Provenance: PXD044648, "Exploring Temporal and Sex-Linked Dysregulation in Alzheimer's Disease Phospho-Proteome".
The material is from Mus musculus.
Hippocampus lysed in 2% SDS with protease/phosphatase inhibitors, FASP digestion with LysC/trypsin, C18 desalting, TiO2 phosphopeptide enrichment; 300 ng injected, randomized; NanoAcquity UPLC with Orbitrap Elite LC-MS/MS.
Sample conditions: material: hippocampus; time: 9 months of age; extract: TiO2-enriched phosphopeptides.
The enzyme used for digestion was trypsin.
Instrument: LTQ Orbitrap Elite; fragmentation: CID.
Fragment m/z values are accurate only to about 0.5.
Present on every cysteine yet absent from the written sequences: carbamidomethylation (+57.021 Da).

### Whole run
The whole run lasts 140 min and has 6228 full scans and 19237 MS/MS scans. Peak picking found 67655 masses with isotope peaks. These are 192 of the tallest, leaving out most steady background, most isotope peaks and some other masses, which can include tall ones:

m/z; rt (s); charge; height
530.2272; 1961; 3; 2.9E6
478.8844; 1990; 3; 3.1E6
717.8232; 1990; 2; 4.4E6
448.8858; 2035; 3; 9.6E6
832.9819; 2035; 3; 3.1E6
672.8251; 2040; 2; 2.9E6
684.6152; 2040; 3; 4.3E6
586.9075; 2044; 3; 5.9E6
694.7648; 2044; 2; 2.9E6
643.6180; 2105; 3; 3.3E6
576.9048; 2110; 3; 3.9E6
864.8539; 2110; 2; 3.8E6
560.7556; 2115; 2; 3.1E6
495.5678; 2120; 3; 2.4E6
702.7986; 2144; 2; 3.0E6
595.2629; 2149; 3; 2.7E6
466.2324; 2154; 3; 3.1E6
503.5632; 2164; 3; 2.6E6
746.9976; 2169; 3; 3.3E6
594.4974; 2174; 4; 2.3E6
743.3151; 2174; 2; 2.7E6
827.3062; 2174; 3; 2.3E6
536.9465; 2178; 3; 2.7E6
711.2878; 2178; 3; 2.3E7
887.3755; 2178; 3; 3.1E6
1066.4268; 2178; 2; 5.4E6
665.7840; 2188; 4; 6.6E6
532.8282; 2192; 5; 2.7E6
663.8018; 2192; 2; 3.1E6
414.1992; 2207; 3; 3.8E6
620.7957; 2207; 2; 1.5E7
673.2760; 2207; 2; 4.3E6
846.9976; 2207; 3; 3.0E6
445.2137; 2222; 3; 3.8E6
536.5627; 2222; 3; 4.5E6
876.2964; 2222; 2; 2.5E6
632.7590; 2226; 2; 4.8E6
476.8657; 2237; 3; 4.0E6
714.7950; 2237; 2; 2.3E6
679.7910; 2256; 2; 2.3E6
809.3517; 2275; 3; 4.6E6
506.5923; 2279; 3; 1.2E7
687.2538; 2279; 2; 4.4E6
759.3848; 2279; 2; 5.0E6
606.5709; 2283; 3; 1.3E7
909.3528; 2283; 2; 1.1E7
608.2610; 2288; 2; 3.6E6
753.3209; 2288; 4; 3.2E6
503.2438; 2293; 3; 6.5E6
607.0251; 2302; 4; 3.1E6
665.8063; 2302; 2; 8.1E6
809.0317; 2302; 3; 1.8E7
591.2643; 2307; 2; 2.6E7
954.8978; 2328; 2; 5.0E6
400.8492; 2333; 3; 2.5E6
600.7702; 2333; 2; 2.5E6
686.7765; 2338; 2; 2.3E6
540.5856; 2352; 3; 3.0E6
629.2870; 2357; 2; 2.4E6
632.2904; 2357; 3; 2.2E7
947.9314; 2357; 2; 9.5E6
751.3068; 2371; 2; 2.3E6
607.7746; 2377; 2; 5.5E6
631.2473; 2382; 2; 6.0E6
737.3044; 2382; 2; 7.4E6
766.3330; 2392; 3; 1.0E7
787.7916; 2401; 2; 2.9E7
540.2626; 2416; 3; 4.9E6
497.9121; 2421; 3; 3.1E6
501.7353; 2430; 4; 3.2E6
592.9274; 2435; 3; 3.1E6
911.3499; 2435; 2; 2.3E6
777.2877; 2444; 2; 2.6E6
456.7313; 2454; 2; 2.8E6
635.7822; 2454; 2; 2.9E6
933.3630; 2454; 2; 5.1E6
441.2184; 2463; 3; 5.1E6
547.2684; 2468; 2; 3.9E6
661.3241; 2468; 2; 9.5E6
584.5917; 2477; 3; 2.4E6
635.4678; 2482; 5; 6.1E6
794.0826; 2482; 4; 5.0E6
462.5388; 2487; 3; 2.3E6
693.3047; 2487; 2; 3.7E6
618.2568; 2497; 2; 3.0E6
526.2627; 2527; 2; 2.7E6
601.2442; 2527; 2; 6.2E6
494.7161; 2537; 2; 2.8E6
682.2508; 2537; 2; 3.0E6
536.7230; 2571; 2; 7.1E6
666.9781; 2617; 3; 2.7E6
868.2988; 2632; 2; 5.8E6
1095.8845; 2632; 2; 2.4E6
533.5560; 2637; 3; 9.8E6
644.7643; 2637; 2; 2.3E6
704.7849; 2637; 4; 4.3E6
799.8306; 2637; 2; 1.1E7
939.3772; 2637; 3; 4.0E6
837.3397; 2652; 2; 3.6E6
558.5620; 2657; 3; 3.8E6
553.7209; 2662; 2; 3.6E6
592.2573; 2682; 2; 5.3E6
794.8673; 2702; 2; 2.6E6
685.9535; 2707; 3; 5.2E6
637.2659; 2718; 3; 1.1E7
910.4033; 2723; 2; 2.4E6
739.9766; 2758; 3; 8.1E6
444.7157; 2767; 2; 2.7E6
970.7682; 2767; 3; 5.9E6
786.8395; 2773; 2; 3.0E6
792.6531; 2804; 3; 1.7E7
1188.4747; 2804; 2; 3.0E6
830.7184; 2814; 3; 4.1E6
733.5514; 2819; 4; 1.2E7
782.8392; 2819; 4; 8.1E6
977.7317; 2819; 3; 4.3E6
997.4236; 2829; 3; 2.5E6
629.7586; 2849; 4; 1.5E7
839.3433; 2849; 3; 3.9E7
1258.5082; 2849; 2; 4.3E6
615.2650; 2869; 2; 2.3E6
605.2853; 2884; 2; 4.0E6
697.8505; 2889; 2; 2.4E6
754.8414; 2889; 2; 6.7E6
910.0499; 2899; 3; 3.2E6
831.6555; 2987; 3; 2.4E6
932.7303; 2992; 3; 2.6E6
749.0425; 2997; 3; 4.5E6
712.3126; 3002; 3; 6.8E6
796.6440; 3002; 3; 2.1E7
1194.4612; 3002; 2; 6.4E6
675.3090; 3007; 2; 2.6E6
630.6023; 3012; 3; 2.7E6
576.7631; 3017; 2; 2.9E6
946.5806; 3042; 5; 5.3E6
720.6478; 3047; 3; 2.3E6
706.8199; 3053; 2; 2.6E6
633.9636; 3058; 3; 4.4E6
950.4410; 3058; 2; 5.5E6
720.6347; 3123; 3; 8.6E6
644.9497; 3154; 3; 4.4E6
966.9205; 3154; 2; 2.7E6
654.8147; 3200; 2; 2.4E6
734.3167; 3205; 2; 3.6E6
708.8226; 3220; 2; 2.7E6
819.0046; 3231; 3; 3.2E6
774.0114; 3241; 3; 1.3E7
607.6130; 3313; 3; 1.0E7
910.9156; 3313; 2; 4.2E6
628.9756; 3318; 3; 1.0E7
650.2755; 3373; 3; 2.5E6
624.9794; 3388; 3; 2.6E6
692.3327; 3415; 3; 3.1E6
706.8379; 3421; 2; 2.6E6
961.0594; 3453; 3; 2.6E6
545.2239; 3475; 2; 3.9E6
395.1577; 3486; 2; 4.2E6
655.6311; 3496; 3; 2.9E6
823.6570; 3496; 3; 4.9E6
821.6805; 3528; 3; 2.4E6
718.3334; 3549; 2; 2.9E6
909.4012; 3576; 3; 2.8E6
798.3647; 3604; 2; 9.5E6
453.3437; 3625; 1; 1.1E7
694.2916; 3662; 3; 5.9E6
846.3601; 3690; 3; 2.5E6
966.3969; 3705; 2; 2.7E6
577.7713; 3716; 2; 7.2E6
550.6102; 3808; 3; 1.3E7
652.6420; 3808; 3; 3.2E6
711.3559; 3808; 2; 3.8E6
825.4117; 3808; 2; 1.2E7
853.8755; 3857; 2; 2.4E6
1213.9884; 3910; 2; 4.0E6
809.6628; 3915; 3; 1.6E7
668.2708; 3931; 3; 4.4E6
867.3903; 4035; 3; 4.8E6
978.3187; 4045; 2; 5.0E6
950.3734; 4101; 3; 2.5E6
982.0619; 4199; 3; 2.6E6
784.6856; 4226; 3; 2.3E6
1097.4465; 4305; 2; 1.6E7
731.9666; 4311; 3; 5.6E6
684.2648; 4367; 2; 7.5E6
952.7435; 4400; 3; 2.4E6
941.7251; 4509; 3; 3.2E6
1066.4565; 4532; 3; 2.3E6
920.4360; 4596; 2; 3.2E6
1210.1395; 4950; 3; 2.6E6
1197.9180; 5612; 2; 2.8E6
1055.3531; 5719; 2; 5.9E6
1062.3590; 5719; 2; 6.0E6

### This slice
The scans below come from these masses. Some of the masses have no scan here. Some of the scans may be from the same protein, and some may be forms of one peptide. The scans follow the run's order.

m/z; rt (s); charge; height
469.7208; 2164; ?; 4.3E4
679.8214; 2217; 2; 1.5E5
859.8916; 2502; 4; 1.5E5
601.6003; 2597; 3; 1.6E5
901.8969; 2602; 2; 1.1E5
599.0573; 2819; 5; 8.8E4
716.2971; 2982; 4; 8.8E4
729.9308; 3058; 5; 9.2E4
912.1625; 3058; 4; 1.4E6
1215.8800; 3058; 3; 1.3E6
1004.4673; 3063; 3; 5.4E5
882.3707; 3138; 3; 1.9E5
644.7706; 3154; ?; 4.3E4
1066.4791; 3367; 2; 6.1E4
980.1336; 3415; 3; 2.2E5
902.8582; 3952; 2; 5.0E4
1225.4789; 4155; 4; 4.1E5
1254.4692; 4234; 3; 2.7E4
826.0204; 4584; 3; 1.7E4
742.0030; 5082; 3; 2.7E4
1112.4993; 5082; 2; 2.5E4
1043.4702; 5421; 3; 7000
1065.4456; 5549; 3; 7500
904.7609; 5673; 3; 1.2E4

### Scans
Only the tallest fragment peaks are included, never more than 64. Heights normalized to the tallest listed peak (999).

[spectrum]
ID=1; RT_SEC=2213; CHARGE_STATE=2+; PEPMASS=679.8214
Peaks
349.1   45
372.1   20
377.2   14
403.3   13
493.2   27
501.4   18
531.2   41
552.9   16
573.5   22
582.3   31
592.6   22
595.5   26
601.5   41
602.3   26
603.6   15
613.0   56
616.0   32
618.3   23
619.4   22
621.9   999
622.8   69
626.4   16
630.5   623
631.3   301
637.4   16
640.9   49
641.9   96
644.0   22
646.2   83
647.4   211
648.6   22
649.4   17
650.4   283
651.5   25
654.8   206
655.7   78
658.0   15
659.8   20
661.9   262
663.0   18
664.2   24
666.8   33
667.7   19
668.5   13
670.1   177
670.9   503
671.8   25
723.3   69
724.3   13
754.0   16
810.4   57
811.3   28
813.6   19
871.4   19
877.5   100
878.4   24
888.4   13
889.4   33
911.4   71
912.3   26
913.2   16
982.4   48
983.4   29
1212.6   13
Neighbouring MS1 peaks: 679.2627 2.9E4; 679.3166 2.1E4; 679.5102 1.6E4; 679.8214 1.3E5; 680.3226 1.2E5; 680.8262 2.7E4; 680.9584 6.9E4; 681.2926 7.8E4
Interpreted peaks: [(670.9, "precursor-H2O²⁺"), (911.4, "y8"), (723.3, "y6"), (810.4, "y7"), (982.4, "y9"), (349.1, "a4"), (531.2, "b6-H2O"), (889.4, "b10-H3PO4"), (983.4, "y9 M+1"), (811.3, "y7 M+1"), (912.3, "y8 M+1"), (618.3, "b7-H2O"), (724.3, "y6 M+1")]
Match: VGGYATSPSS(ph)PKK (confidence 85%); else VGGYATSPS(ph)SPKK (confidence 15%)
Positional isomers that this scan does not fully resolve.
Protein: Isoform 3 of Echinoderm microtubule-associated protein-like 2 (Eml2, Q7TNG5-3)

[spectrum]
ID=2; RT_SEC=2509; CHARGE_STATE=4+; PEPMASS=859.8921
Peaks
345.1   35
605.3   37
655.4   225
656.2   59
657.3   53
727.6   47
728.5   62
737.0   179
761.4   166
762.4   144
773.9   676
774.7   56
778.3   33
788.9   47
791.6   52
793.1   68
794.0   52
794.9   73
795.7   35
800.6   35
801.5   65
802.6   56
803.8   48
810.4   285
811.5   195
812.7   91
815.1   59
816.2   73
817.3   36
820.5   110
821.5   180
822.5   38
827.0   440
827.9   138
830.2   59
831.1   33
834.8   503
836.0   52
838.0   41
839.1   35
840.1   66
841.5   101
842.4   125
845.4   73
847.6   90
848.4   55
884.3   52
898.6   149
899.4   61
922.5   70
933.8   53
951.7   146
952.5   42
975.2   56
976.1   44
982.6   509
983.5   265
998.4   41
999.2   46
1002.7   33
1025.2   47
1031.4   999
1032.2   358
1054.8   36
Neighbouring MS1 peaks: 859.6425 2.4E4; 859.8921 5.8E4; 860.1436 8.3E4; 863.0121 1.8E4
Interpreted peaks: [(1031.4, "y32³⁺"), (982.6, "y20²⁺"), (834.8, "precursor-H3PO4⁴⁺"), (655.4, "y20³⁺"), (737.0, "b16²⁺"), (898.6, "y18²⁺"), (951.7, "y29³⁺"), (998.4, "y10"), (345.1, "b4")]
Match: SDAAPAASDSKPSSAEPAPSSKETPAASEAPS(ph)SAAK isolated at M+1 (confidence 25%); else SDAAPAASDSKPSSAEPAPSSKETPAASEAPSS(ph)AAK isolated at M+1 (confidence 20%); else SDAAPAASDSKPSSAEPAPSSKET(ph)PAASEAPSSAAK isolated at M+1 (confidence 15%); else SDAAPAASDSKPSSAEPAPSSKETPAAS(ph)EAPSSAAK isolated at M+1 (confidence 10%); else something unlisted (confidence 30%)
Positional isomers that this scan does not fully resolve.
Protein: Brain acid soluble protein 1 (Basp1, Q91XV3), if the peptide is right

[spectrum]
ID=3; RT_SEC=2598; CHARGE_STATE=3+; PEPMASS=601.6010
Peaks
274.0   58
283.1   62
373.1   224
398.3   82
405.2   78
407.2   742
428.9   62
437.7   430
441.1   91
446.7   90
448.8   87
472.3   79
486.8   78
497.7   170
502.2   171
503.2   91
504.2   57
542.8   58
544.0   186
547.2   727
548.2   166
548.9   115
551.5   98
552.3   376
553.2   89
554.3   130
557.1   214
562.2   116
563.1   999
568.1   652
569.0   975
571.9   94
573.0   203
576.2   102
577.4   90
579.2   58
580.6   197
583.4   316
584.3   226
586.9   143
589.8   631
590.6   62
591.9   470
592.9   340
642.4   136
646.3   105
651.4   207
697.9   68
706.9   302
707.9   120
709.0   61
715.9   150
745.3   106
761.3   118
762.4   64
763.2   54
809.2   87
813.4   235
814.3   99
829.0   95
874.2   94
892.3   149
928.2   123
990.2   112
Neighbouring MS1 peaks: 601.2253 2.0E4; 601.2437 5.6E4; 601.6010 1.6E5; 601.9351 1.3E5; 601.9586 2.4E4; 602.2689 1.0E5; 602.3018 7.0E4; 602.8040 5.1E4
Interpreted peaks: [(569.0, "precursor-H3PO4³⁺"), (407.2, "y7²⁺"), (591.9, "b10-H2O²⁺"), (706.9, "b12-H2O²⁺"), (813.4, "y7"), (373.1, "y3"), (651.4, "b11²⁺"), (502.2, "y4"), (497.7, "y8²⁺"), (715.9, "b12²⁺"), (892.3, "b8-H3PO4"), (642.4, "b11-H2O²⁺"), (562.2, "b5-NH3"), (990.2, "b8"), (814.3, "y7 M+1"), (829.0, "b14²⁺"), (446.7, "b8-H3PO4²⁺"), (448.8, "y8-H3PO4²⁺"), (809.2, "b7"), (405.2, "b7²⁺"), (486.8, "b8-H2O²⁺"), (579.2, "b5")]
Match: HTEPNETT(ph)PLTEPEK (confidence 98%)
Protein: a variant or close relative of Neural cell adhesion molecule 1 (Ncam1, P13595)

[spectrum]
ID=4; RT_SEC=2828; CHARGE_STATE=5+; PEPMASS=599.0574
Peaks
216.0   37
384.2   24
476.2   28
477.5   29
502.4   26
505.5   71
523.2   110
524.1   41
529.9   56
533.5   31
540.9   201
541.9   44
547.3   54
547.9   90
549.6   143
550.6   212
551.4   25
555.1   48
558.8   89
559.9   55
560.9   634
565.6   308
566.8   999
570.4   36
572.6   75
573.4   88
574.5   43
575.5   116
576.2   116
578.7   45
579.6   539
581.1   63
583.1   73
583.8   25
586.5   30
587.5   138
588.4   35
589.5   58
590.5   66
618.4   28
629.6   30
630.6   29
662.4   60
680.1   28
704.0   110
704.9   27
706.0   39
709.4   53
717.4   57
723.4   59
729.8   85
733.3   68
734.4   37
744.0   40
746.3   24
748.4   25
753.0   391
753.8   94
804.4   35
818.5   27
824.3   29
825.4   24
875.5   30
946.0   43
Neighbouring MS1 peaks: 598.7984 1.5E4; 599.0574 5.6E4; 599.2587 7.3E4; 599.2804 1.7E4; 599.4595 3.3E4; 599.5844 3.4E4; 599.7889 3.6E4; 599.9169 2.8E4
Interpreted peaks: [(579.6, "precursor-H3PO4⁵⁺"), (729.8, "b20³⁺"), (733.3, "y7"), (662.4, "y6"), (547.3, "y5"), (734.4, "y7 M+1"), (804.4, "y8"), (875.5, "y9"), (824.3, "b8"), (476.2, "y4")]
Match: KAEGAGT(ph)EEEGT(ph)PKESEPQAAADATEVK isolated at M+1 (confidence 55%); else KAEGAGT(ph)EEEGTPKES(ph)EPQAAADATEVK isolated at M+1 (confidence 25%); else KAEGAGTEEEGT(ph)PKES(ph)EPQAAADATEVK isolated at M+1 (confidence 20%)
Positional isomers that this scan does not fully resolve.
Protein: Brain acid soluble protein 1 (Basp1, Q91XV3)

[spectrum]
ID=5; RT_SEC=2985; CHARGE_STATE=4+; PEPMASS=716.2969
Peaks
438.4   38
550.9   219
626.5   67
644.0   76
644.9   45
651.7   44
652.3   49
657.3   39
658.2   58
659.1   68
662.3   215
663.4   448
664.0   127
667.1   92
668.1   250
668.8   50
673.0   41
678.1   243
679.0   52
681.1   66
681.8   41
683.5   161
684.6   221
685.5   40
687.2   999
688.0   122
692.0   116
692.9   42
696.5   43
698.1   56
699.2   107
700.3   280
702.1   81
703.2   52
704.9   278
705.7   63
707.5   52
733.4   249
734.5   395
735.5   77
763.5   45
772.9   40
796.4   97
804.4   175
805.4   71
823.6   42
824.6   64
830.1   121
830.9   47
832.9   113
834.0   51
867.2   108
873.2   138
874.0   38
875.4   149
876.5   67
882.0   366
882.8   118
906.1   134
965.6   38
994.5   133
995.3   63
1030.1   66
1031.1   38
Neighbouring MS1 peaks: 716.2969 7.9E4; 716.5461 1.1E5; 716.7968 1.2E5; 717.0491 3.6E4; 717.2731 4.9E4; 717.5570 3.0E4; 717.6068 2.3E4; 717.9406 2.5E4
Interpreted peaks: [(882.0, "b16²⁺"), (700.3, "b13-H2O²⁺"), (733.4, "y7"), (678.1, "b7-H2O"), (550.9, "y11²⁺"), (662.3, "y6"), (804.4, "y8"), (875.4, "y9"), (906.1, "y18-H3PO4²⁺"), (994.5, "b18²⁺"), (692.0, "precursor-H3PO4⁴⁺"), (832.9, "b16-H3PO4²⁺"), (805.4, "y8 M+1"), (876.5, "y9 M+1"), (679.0, "b7-H2O M+1")]
Match: AEGAGT(ph)EEEGT(ph)PKESEPQAAADATEVK (confidence 50%); else AEGAGTEEEGT(ph)PKES(ph)EPQAAADATEVK (confidence 20%); else AEGAGT(ph)EEEGTPKES(ph)EPQAAADATEVK (confidence 15%)
Positional isomers that this scan does not fully resolve.
Protein: Brain acid soluble protein 1 (Basp1, Q91XV3)

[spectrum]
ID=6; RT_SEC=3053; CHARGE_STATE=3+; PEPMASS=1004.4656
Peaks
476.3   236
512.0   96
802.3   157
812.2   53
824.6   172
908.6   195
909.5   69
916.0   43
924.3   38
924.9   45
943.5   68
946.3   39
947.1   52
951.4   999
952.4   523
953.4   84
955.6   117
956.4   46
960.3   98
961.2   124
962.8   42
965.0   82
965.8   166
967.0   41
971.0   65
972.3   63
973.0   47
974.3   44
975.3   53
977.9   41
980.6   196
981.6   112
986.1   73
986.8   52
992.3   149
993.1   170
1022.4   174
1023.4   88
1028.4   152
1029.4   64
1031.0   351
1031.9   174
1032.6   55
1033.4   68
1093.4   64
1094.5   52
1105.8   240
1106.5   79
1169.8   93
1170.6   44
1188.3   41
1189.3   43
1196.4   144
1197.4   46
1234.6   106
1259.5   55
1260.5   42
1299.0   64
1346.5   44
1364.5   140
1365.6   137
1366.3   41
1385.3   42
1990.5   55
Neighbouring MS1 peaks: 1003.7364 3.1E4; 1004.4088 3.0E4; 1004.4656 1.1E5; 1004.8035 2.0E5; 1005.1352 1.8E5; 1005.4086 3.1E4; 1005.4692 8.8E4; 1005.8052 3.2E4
Interpreted peaks: [(951.4, "y11"), (952.4, "y11 M+1"), (1031.0, "b21²⁺"), (1105.8, "y24²⁺"), (476.3, "y11²⁺"), (908.6, "y20²⁺"), (1022.4, "y12"), (824.6, "y18²⁺"), (802.3, "b8"), (1028.4, "b10"), (992.3, "y22²⁺"), (1196.4, "b12"), (1364.5, "b14"), (1365.6, "b14 M+1"), (1234.6, "y26²⁺"), (960.3, "b19²⁺"), (512.0, "y12²⁺"), (1169.8, "y25²⁺"), (1023.4, "y12 M+1"), (1029.4, "b10 M+1"), (1093.4, "y13"), (1094.5, "y13 M+1"), (1197.4, "b12 M+1"), (1346.5, "b14-H2O"), (924.3, "b18²⁺")]
Match: SEGAAEEQPEPAPAPEQEAAAPGPAAGGEAPK (confidence 90%)
Protein: Brain acid soluble protein 1 (Basp1, Q91XV3)

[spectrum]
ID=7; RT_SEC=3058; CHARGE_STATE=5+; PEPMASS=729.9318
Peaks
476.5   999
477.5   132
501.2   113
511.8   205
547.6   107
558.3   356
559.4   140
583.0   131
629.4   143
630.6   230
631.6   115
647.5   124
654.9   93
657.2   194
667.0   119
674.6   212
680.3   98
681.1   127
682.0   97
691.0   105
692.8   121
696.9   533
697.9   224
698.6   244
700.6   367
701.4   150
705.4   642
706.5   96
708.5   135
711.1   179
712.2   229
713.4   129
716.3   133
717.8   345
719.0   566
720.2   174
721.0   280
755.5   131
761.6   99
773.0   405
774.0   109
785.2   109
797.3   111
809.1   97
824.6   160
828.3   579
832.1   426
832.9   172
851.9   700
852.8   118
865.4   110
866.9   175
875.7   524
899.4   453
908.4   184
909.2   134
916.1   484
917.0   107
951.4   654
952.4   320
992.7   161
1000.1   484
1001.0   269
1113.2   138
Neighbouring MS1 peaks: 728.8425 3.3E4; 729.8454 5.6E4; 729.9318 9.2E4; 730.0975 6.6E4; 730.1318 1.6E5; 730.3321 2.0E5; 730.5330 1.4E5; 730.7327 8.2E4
Compared with scan 6, this peptide measures about 634.25 Da heavier. Shared peaks include scan 6's y11, y18²⁺ and y22²⁺.
Interpreted peaks: [(951.4, "y11"), (719.0, "b13²⁺"), (916.1, "b17²⁺"), (1000.1, "b19²⁺"), (832.1, "b15²⁺"), (700.6, "y8"), (558.3, "y6"), (952.4, "y11 M+1"), (908.4, "b8 or y20²⁺"), (866.9, "b17-H3PO4²⁺"), (992.7, "y22²⁺"), (824.6, "y18²⁺"), (701.4, "y8 M+1"), (629.4, "y7"), (559.4, "y6 M+1"), (1113.2, "b21²⁺"), (583.0, "y14²⁺"), (501.2, "y5"), (797.3, "y9"), (654.9, "b12²⁺")]
Match: AEPEKS(ph)EGAAEEQPEPAPAPEQEAAAPGPAAGGEAPK (confidence 99%)
Protein: Brain acid soluble protein 1 (Basp1, Q91XV3)

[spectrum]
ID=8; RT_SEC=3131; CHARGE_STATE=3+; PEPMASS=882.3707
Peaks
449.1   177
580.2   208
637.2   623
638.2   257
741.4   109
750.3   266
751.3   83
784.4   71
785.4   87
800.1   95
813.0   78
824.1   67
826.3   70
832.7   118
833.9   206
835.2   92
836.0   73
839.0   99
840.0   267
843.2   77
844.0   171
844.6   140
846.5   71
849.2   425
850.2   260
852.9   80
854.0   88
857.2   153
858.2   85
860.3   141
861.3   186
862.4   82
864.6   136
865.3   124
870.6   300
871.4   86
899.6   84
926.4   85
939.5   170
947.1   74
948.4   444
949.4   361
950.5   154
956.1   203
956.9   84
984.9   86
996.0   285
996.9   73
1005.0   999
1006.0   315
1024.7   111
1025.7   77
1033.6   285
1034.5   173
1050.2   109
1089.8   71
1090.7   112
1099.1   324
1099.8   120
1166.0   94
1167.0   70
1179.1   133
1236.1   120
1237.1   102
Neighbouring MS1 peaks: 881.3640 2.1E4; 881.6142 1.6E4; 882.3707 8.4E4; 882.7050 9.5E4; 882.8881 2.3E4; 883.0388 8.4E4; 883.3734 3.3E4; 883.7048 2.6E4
Interpreted peaks: [(1005.0, "b19²⁺"), (637.2, "y5"), (948.4, "b18²⁺"), (949.4, "y8"), (1099.1, "b21²⁺"), (996.0, "b19-H2O²⁺"), (1033.6, "b20²⁺"), (840.0, "b16-H2O²⁺"), (750.3, "y6"), (638.2, "y5 M+1"), (580.2, "y4"), (956.1, "b19-H3PO4²⁺"), (861.3, "y7-NH3"), (449.1, "y3"), (939.5, "b18-H2O²⁺"), (950.5, "y8 M+1"), (1179.1, "b22²⁺"), (1236.1, "b23²⁺"), (741.4, "b13²⁺"), (1050.2, "b21-H3PO4²⁺"), (1166.0, "y21²⁺"), (835.2, "b17-H3PO4²⁺"), (899.6, "b18-H3PO4²⁺"), (751.3, "y6 M+1"), (862.4, "y7-NH3 M+1"), (852.9, "y15²⁺"), (1089.8, "b21-H2O²⁺"), (784.4, "a8")]
Match: SLNPQKSGEEEDS(ph)GSAAQLGMCNR (confidence 45%); else SLNPQKS(ph)GEEEDSGSAAQLGMCNR (confidence 30%); else S(ph)LNPQKSGEEEDSGSAAQLGMCNR (confidence 15%); else SLNPQKSGEEEDSGS(ph)AAQLGMCNR (confidence 10%)
Positional isomers that this scan does not fully resolve.
Protein: Huntingtin (Htt, P42859)

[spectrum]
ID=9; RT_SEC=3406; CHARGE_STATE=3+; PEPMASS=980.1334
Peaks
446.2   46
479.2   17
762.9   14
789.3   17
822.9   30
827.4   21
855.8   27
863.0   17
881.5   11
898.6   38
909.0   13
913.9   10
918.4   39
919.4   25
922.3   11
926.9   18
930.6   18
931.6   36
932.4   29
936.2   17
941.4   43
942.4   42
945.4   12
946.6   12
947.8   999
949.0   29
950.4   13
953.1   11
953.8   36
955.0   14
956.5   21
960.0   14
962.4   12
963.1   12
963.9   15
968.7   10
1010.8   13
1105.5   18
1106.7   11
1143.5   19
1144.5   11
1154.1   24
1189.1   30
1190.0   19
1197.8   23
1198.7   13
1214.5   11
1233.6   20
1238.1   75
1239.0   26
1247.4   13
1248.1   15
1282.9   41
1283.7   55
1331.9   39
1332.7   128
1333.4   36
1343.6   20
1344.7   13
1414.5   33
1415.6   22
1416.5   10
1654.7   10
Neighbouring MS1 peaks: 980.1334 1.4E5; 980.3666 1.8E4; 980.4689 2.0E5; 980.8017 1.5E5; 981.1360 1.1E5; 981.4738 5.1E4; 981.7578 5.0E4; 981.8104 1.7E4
Interpreted peaks: [(947.8, "precursor-H3PO4³⁺"), (1238.1, "b27-H2O²⁺"), (446.2, "y4"), (918.4, "b11"), (1414.5, "b16"), (919.4, "b11 M+1"), (1154.1, "b25²⁺"), (1415.6, "b16 M+1"), (827.4, "b19²⁺"), (1343.6, "b15"), (1344.7, "b15 M+1")]
Match: APAPAAPAAAEPQAEAPAAAASS(ph)EQSVAVKE (confidence 40%); else APAPAAPAAAEPQAEAPAAAAS(ph)SEQSVAVKE (confidence 35%); else APAPAAPAAAEPQAEAPAAAASSEQS(ph)VAVKE (confidence 15%)
Positional isomers that this scan does not fully resolve.
Protein: Brain acid soluble protein 1 (Basp1, Q91XV3)

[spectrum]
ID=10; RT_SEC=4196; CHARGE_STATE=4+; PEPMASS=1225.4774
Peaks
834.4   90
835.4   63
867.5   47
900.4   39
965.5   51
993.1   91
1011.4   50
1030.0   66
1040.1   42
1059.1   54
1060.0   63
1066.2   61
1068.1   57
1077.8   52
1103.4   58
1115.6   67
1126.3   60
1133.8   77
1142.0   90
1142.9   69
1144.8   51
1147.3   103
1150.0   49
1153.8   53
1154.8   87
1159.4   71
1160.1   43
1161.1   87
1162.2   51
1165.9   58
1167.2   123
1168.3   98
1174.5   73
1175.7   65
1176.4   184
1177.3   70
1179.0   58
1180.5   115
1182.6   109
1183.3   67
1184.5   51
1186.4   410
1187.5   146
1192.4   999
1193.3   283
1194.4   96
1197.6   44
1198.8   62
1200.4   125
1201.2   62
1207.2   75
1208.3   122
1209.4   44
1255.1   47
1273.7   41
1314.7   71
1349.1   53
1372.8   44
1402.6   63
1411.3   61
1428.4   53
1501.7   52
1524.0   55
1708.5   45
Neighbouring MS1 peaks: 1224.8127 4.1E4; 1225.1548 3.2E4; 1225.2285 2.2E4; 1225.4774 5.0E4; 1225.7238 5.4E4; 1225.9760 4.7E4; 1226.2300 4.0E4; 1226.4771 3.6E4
Interpreted peaks: no assignments
Match: unassigned

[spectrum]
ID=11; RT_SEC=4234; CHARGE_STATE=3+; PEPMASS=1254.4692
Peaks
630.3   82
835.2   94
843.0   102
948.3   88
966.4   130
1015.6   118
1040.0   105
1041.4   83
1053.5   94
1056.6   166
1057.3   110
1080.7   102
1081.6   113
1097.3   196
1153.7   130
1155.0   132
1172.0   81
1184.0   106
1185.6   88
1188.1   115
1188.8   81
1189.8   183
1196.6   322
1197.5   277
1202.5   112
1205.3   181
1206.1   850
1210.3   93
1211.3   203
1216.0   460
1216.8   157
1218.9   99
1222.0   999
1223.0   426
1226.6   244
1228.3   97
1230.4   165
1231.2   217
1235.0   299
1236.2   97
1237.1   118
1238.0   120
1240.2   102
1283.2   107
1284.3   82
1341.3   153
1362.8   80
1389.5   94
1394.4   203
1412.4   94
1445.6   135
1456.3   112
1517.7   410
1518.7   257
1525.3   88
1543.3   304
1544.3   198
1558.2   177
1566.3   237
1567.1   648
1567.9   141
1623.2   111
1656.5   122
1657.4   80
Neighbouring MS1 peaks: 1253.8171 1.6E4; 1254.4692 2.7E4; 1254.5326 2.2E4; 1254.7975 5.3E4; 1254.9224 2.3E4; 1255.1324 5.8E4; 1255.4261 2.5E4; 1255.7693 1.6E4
Interpreted peaks: [(1222.0, "precursor-H3PO4³⁺"), (1517.7, "y26-H3PO4²⁺ or y25²⁺"), (1211.3, "b21²⁺"), (1341.3, "y11"), (1153.7, "b20²⁺"), (1015.6, "b18-H2O²⁺"), (1456.3, "y12"), (1623.2, "y27²⁺"), (1057.3, "y9-H3PO4"), (843.0, "b15²⁺"), (1389.5, "y23²⁺"), (630.3, "b6")]
Match: MAGQEIPEEGREVEEFSEEEDADDS(ph)DDS(ph)EAEK (confidence 85%); else something unlisted (confidence 15%)
Protein: WW domain-binding protein 11 (Wbp11, Q923D5)

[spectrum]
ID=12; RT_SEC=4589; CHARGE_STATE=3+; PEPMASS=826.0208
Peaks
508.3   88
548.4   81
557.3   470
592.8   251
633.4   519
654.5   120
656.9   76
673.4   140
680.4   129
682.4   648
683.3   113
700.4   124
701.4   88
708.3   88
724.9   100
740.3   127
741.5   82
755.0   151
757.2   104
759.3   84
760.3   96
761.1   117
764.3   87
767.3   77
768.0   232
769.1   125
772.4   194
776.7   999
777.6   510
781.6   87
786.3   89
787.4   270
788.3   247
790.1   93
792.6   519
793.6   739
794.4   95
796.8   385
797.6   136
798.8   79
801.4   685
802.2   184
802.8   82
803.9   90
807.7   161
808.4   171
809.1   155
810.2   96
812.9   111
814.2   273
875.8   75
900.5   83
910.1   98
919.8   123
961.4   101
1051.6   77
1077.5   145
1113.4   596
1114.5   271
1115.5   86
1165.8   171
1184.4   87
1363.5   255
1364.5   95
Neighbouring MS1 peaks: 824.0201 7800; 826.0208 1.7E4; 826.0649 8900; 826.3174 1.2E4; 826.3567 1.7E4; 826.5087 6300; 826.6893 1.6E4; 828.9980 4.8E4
Interpreted peaks: [(793.6, "precursor-H3PO4³⁺"), (682.4, "b11²⁺"), (1113.4, "y9"), (633.4, "b11-H3PO4²⁺"), (557.3, "y9²⁺"), (814.2, "y14²⁺"), (1114.5, "y9 M+1"), (1363.5, "b11"), (592.8, "y10²⁺"), (1165.8, "b19²⁺"), (1077.5, "b8"), (673.4, "b11-H2O²⁺"), (700.4, "y12²⁺"), (757.2, "y13²⁺"), (1364.5, "b11 M+1"), (781.6, "b13²⁺"), (1184.4, "y10"), (1051.6, "b18-H3PO4²⁺"), (656.9, "y11²⁺")]
Match: RLS(ph)PWEDLSQAPTM(ox)DS(ph)PLEK (confidence 85%); else RLSPWEDLS(ph)QAPTM(ox)DS(ph)PLEK (confidence 10%)
Positional isomers that this scan does not fully resolve.
Protein: Phospholipid phosphatase-related protein type 2 (Plppr2, Q8VCY8)

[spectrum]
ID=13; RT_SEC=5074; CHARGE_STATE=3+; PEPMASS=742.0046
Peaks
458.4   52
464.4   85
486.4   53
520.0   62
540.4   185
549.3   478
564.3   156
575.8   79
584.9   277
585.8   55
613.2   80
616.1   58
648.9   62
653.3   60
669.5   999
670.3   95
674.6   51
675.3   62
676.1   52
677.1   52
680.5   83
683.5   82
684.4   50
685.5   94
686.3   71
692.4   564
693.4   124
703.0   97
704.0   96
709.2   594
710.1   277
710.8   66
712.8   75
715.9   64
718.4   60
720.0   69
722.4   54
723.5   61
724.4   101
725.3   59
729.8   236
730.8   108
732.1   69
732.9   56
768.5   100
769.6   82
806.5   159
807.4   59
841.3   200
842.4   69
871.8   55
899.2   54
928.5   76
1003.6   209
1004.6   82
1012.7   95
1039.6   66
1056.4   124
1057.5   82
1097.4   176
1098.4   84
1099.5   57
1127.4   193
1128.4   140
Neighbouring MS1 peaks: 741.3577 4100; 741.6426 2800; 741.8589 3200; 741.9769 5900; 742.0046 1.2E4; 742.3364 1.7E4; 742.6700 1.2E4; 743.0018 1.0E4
Interpreted peaks: [(709.2, "precursor-H3PO4³⁺"), (692.4, "y12²⁺"), (549.3, "y9²⁺"), (584.9, "y10²⁺"), (841.3, "b7"), (1127.4, "b10"), (1097.4, "y9"), (806.5, "y14²⁺"), (564.3, "b10²⁺"), (1128.4, "b10 M+1"), (1056.4, "b9"), (1012.7, "y17²⁺"), (1098.4, "y9 M+1"), (1057.5, "b9 M+1"), (613.2, "b5"), (928.5, "b8"), (842.4, "b7 M+1"), (648.9, "y11²⁺"), (653.3, "y5"), (899.2, "y7")]
Match: LSPWEDLSQAPTMDS(ph)PLEK (confidence 98%)
Protein: Phospholipid phosphatase-related protein type 2 (Plppr2, Q8VCY8)

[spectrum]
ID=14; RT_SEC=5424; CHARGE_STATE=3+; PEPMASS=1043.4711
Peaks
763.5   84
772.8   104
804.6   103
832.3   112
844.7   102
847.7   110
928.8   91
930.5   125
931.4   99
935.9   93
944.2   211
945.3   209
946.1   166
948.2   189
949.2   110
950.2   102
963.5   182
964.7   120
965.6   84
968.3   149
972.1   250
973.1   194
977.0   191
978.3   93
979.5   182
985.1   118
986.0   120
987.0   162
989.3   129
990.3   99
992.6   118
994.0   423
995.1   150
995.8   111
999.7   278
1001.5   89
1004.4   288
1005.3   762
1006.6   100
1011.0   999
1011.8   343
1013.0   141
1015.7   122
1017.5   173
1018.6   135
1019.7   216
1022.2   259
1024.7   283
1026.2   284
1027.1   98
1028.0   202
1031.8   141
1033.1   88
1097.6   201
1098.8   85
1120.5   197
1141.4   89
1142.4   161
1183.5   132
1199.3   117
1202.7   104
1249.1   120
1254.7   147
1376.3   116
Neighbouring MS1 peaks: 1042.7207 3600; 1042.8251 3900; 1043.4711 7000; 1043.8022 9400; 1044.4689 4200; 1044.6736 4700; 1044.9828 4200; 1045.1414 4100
Interpreted peaks: [(1011.0, "precursor-H3PO4³⁺"), (1005.3, "b18²⁺"), (994.0, "y17²⁺"), (1120.5, "y9"), (1142.4, "b11-H3PO4"), (1183.5, "b21²⁺"), (763.5, "y6")]
Match: S(ph)LSSS(ph)PQAQPPRPAELSDEEVAELFQR (confidence 10%); else SLSSS(ph)PQAQPPRPAELS(ph)DEEVAELFQR (confidence 10%); else SLSS(ph)S(ph)PQAQPPRPAELSDEEVAELFQR (confidence 10%); else SLS(ph)SS(ph)PQAQPPRPAELSDEEVAELFQR (confidence 5%); else something unlisted (confidence 65%)
Positional isomers that this scan does not fully resolve.
Protein: GRIP1-associated protein 1 (Gripap1, Q8VD04), if the peptide is right

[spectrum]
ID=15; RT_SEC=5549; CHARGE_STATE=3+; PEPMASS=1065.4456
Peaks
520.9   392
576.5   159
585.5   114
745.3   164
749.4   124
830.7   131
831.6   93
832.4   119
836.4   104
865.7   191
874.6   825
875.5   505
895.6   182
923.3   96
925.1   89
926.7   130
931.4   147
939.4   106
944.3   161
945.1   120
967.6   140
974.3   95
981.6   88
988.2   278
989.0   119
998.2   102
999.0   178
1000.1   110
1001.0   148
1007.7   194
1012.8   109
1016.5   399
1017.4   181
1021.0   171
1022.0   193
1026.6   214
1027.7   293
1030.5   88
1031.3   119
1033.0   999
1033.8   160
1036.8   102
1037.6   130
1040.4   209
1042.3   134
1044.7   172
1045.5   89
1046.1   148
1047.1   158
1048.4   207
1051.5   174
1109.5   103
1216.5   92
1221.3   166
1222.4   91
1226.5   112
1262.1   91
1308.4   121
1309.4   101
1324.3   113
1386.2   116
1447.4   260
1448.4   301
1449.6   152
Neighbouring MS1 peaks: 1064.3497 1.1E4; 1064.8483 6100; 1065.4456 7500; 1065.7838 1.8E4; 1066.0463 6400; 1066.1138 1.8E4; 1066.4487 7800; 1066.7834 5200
Interpreted peaks: [(1033.0, "precursor-H3PO4³⁺"), (874.6, "y16²⁺"), (520.9, "y9²⁺"), (1447.4, "b12"), (1040.4, "y9"), (1221.3, "b10"), (830.7, "y15²⁺"), (749.4, "y14²⁺"), (1109.5, "y20²⁺"), (1222.4, "b10 M+1")]
Match: (ac)-AALDS(ph)DS(ph)DEDLISYGTGLEPLDEGERPK (confidence 70%); else something unlisted (confidence 30%)
Protein: G patch domain-containing protein 1 (Gpatch1, Q9DBM1), if the peptide is right

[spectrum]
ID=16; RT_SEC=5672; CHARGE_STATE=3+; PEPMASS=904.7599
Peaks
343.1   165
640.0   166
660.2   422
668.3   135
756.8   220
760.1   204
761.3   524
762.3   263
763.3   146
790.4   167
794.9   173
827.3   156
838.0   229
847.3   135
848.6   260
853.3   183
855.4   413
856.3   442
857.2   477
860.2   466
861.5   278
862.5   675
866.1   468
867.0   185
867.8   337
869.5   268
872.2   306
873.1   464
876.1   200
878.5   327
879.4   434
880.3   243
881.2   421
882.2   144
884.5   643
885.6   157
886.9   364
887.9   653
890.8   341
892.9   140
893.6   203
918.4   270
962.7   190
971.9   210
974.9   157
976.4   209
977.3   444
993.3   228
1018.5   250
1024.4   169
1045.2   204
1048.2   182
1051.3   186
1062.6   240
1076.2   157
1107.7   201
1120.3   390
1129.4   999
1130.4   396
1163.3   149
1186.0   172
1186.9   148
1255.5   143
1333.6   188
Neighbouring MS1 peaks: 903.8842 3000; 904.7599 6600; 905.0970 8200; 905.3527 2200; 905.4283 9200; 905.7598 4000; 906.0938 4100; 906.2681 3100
Interpreted peaks: [(1129.4, "y20²⁺"), (862.5, "y8"), (761.3, "y7"), (660.2, "y6"), (867.8, "y15²⁺"), (878.5, "b8"), (872.2, "precursor-H3PO4³⁺"), (861.5, "b8-NH3"), (918.4, "y16²⁺ or y17-H3PO4²⁺"), (869.5, "b15²⁺"), (762.3, "y7 M+1"), (976.4, "b17²⁺"), (1186.0, "y21²⁺ or y22-H3PO4²⁺"), (1024.4, "y18²⁺"), (343.1, "b3"), (974.9, "y18-H3PO4²⁺")]
Match: ENVIPLLVTSNS(ph)DQFLTTPDGDEK (confidence 35%); else ENVIPLLVTS(ph)NSDQFLTTPDGDEK (confidence 25%); else ENVIPLLVT(ph)SNSDQFLTTPDGDEK (confidence 25%)
Positional isomers that this scan does not fully resolve.
Protein: Transmembrane anterior posterior transformation protein 1 (Tapt1, Q4VBD2)

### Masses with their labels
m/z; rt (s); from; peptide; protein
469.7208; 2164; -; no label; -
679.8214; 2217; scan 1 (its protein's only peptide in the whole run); VGGYATSPSS(ph)PKK (site uncertain); Eml2 (rests on one peptide)
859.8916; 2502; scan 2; SDAAPAASDSKPSSAEPAPSSKETPAASEAPS(ph)SAAK isolated at M+1 (only a guess); Basp1, if the peptide is right
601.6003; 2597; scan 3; HTEPNETT(ph)PLTEPEK; a variant or close relative of Ncam1
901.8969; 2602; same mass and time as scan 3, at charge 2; HTEPNETT(ph)PLTEPEK; a variant or close relative of Ncam1
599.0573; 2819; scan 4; KAEGAGT(ph)EEEGT(ph)PKESEPQAAADATEVK isolated at M+1 (site uncertain); Basp1
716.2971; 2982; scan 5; AEGAGT(ph)EEEGT(ph)PKESEPQAAADATEVK (site uncertain); Basp1
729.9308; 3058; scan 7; AEPEKS(ph)EGAAEEQPEPAPAPEQEAAAPGPAAGGEAPK; Basp1
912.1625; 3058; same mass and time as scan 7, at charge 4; AEPEKS(ph)EGAAEEQPEPAPAPEQEAAAPGPAAGGEAPK; Basp1
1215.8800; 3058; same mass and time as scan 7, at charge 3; AEPEKS(ph)EGAAEEQPEPAPAPEQEAAAPGPAAGGEAPK; Basp1
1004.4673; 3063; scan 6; SEGAAEEQPEPAPAPEQEAAAPGPAAGGEAPK; Basp1
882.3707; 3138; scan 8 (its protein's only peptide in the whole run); SLNPQKSGEEEDS(ph)GSAAQLGMCNR (site uncertain); Htt (rests on one peptide)
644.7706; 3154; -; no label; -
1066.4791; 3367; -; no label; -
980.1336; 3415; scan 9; APAPAAPAAAEPQAEAPAAAASS(ph)EQSVAVKE (site uncertain); Basp1
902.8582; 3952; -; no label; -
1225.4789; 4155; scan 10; no label; -
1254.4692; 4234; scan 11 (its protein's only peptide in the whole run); MAGQEIPEEGREVEEFSEEEDADDS(ph)DDS(ph)EAEK; Wbp11 (rests on one peptide)
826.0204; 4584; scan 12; RLS(ph)PWEDLSQAPTM(ox)DS(ph)PLEK (site uncertain); Plppr2
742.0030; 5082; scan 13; LSPWEDLSQAPTMDS(ph)PLEK; Plppr2
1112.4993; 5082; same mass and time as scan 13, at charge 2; LSPWEDLSQAPTMDS(ph)PLEK; Plppr2
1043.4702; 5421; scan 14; S(ph)LSSS(ph)PQAQPPRPAELSDEEVAELFQR (only a guess); Gripap1, if the peptide is right
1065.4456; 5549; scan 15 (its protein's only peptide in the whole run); (ac)-AALDS(ph)DS(ph)DEDLISYGTGLEPLDEGERPK (uncertain); Gpatch1, if the peptide is right (rests on one peptide)
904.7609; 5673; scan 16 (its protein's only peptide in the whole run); ENVIPLLVTSNS(ph)DQFLTTPDGDEK (site uncertain); Tapt1 (rests on one peptide)

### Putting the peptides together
- Scans 4, 5, 6, 7 and 9: 5 peptides of Brain acid soluble protein 1 (Basp1, Q91XV3). These scans cover residues 25-52, 87-123 and 196-226 of its 226 residues. Scan 2 may belong here too.
- Scans 12 and 13: 2 peptides of Phospholipid phosphatase-related protein type 2 (Plppr2, Q8VCY8). These scans cover residues 297-316 of its 343 residues.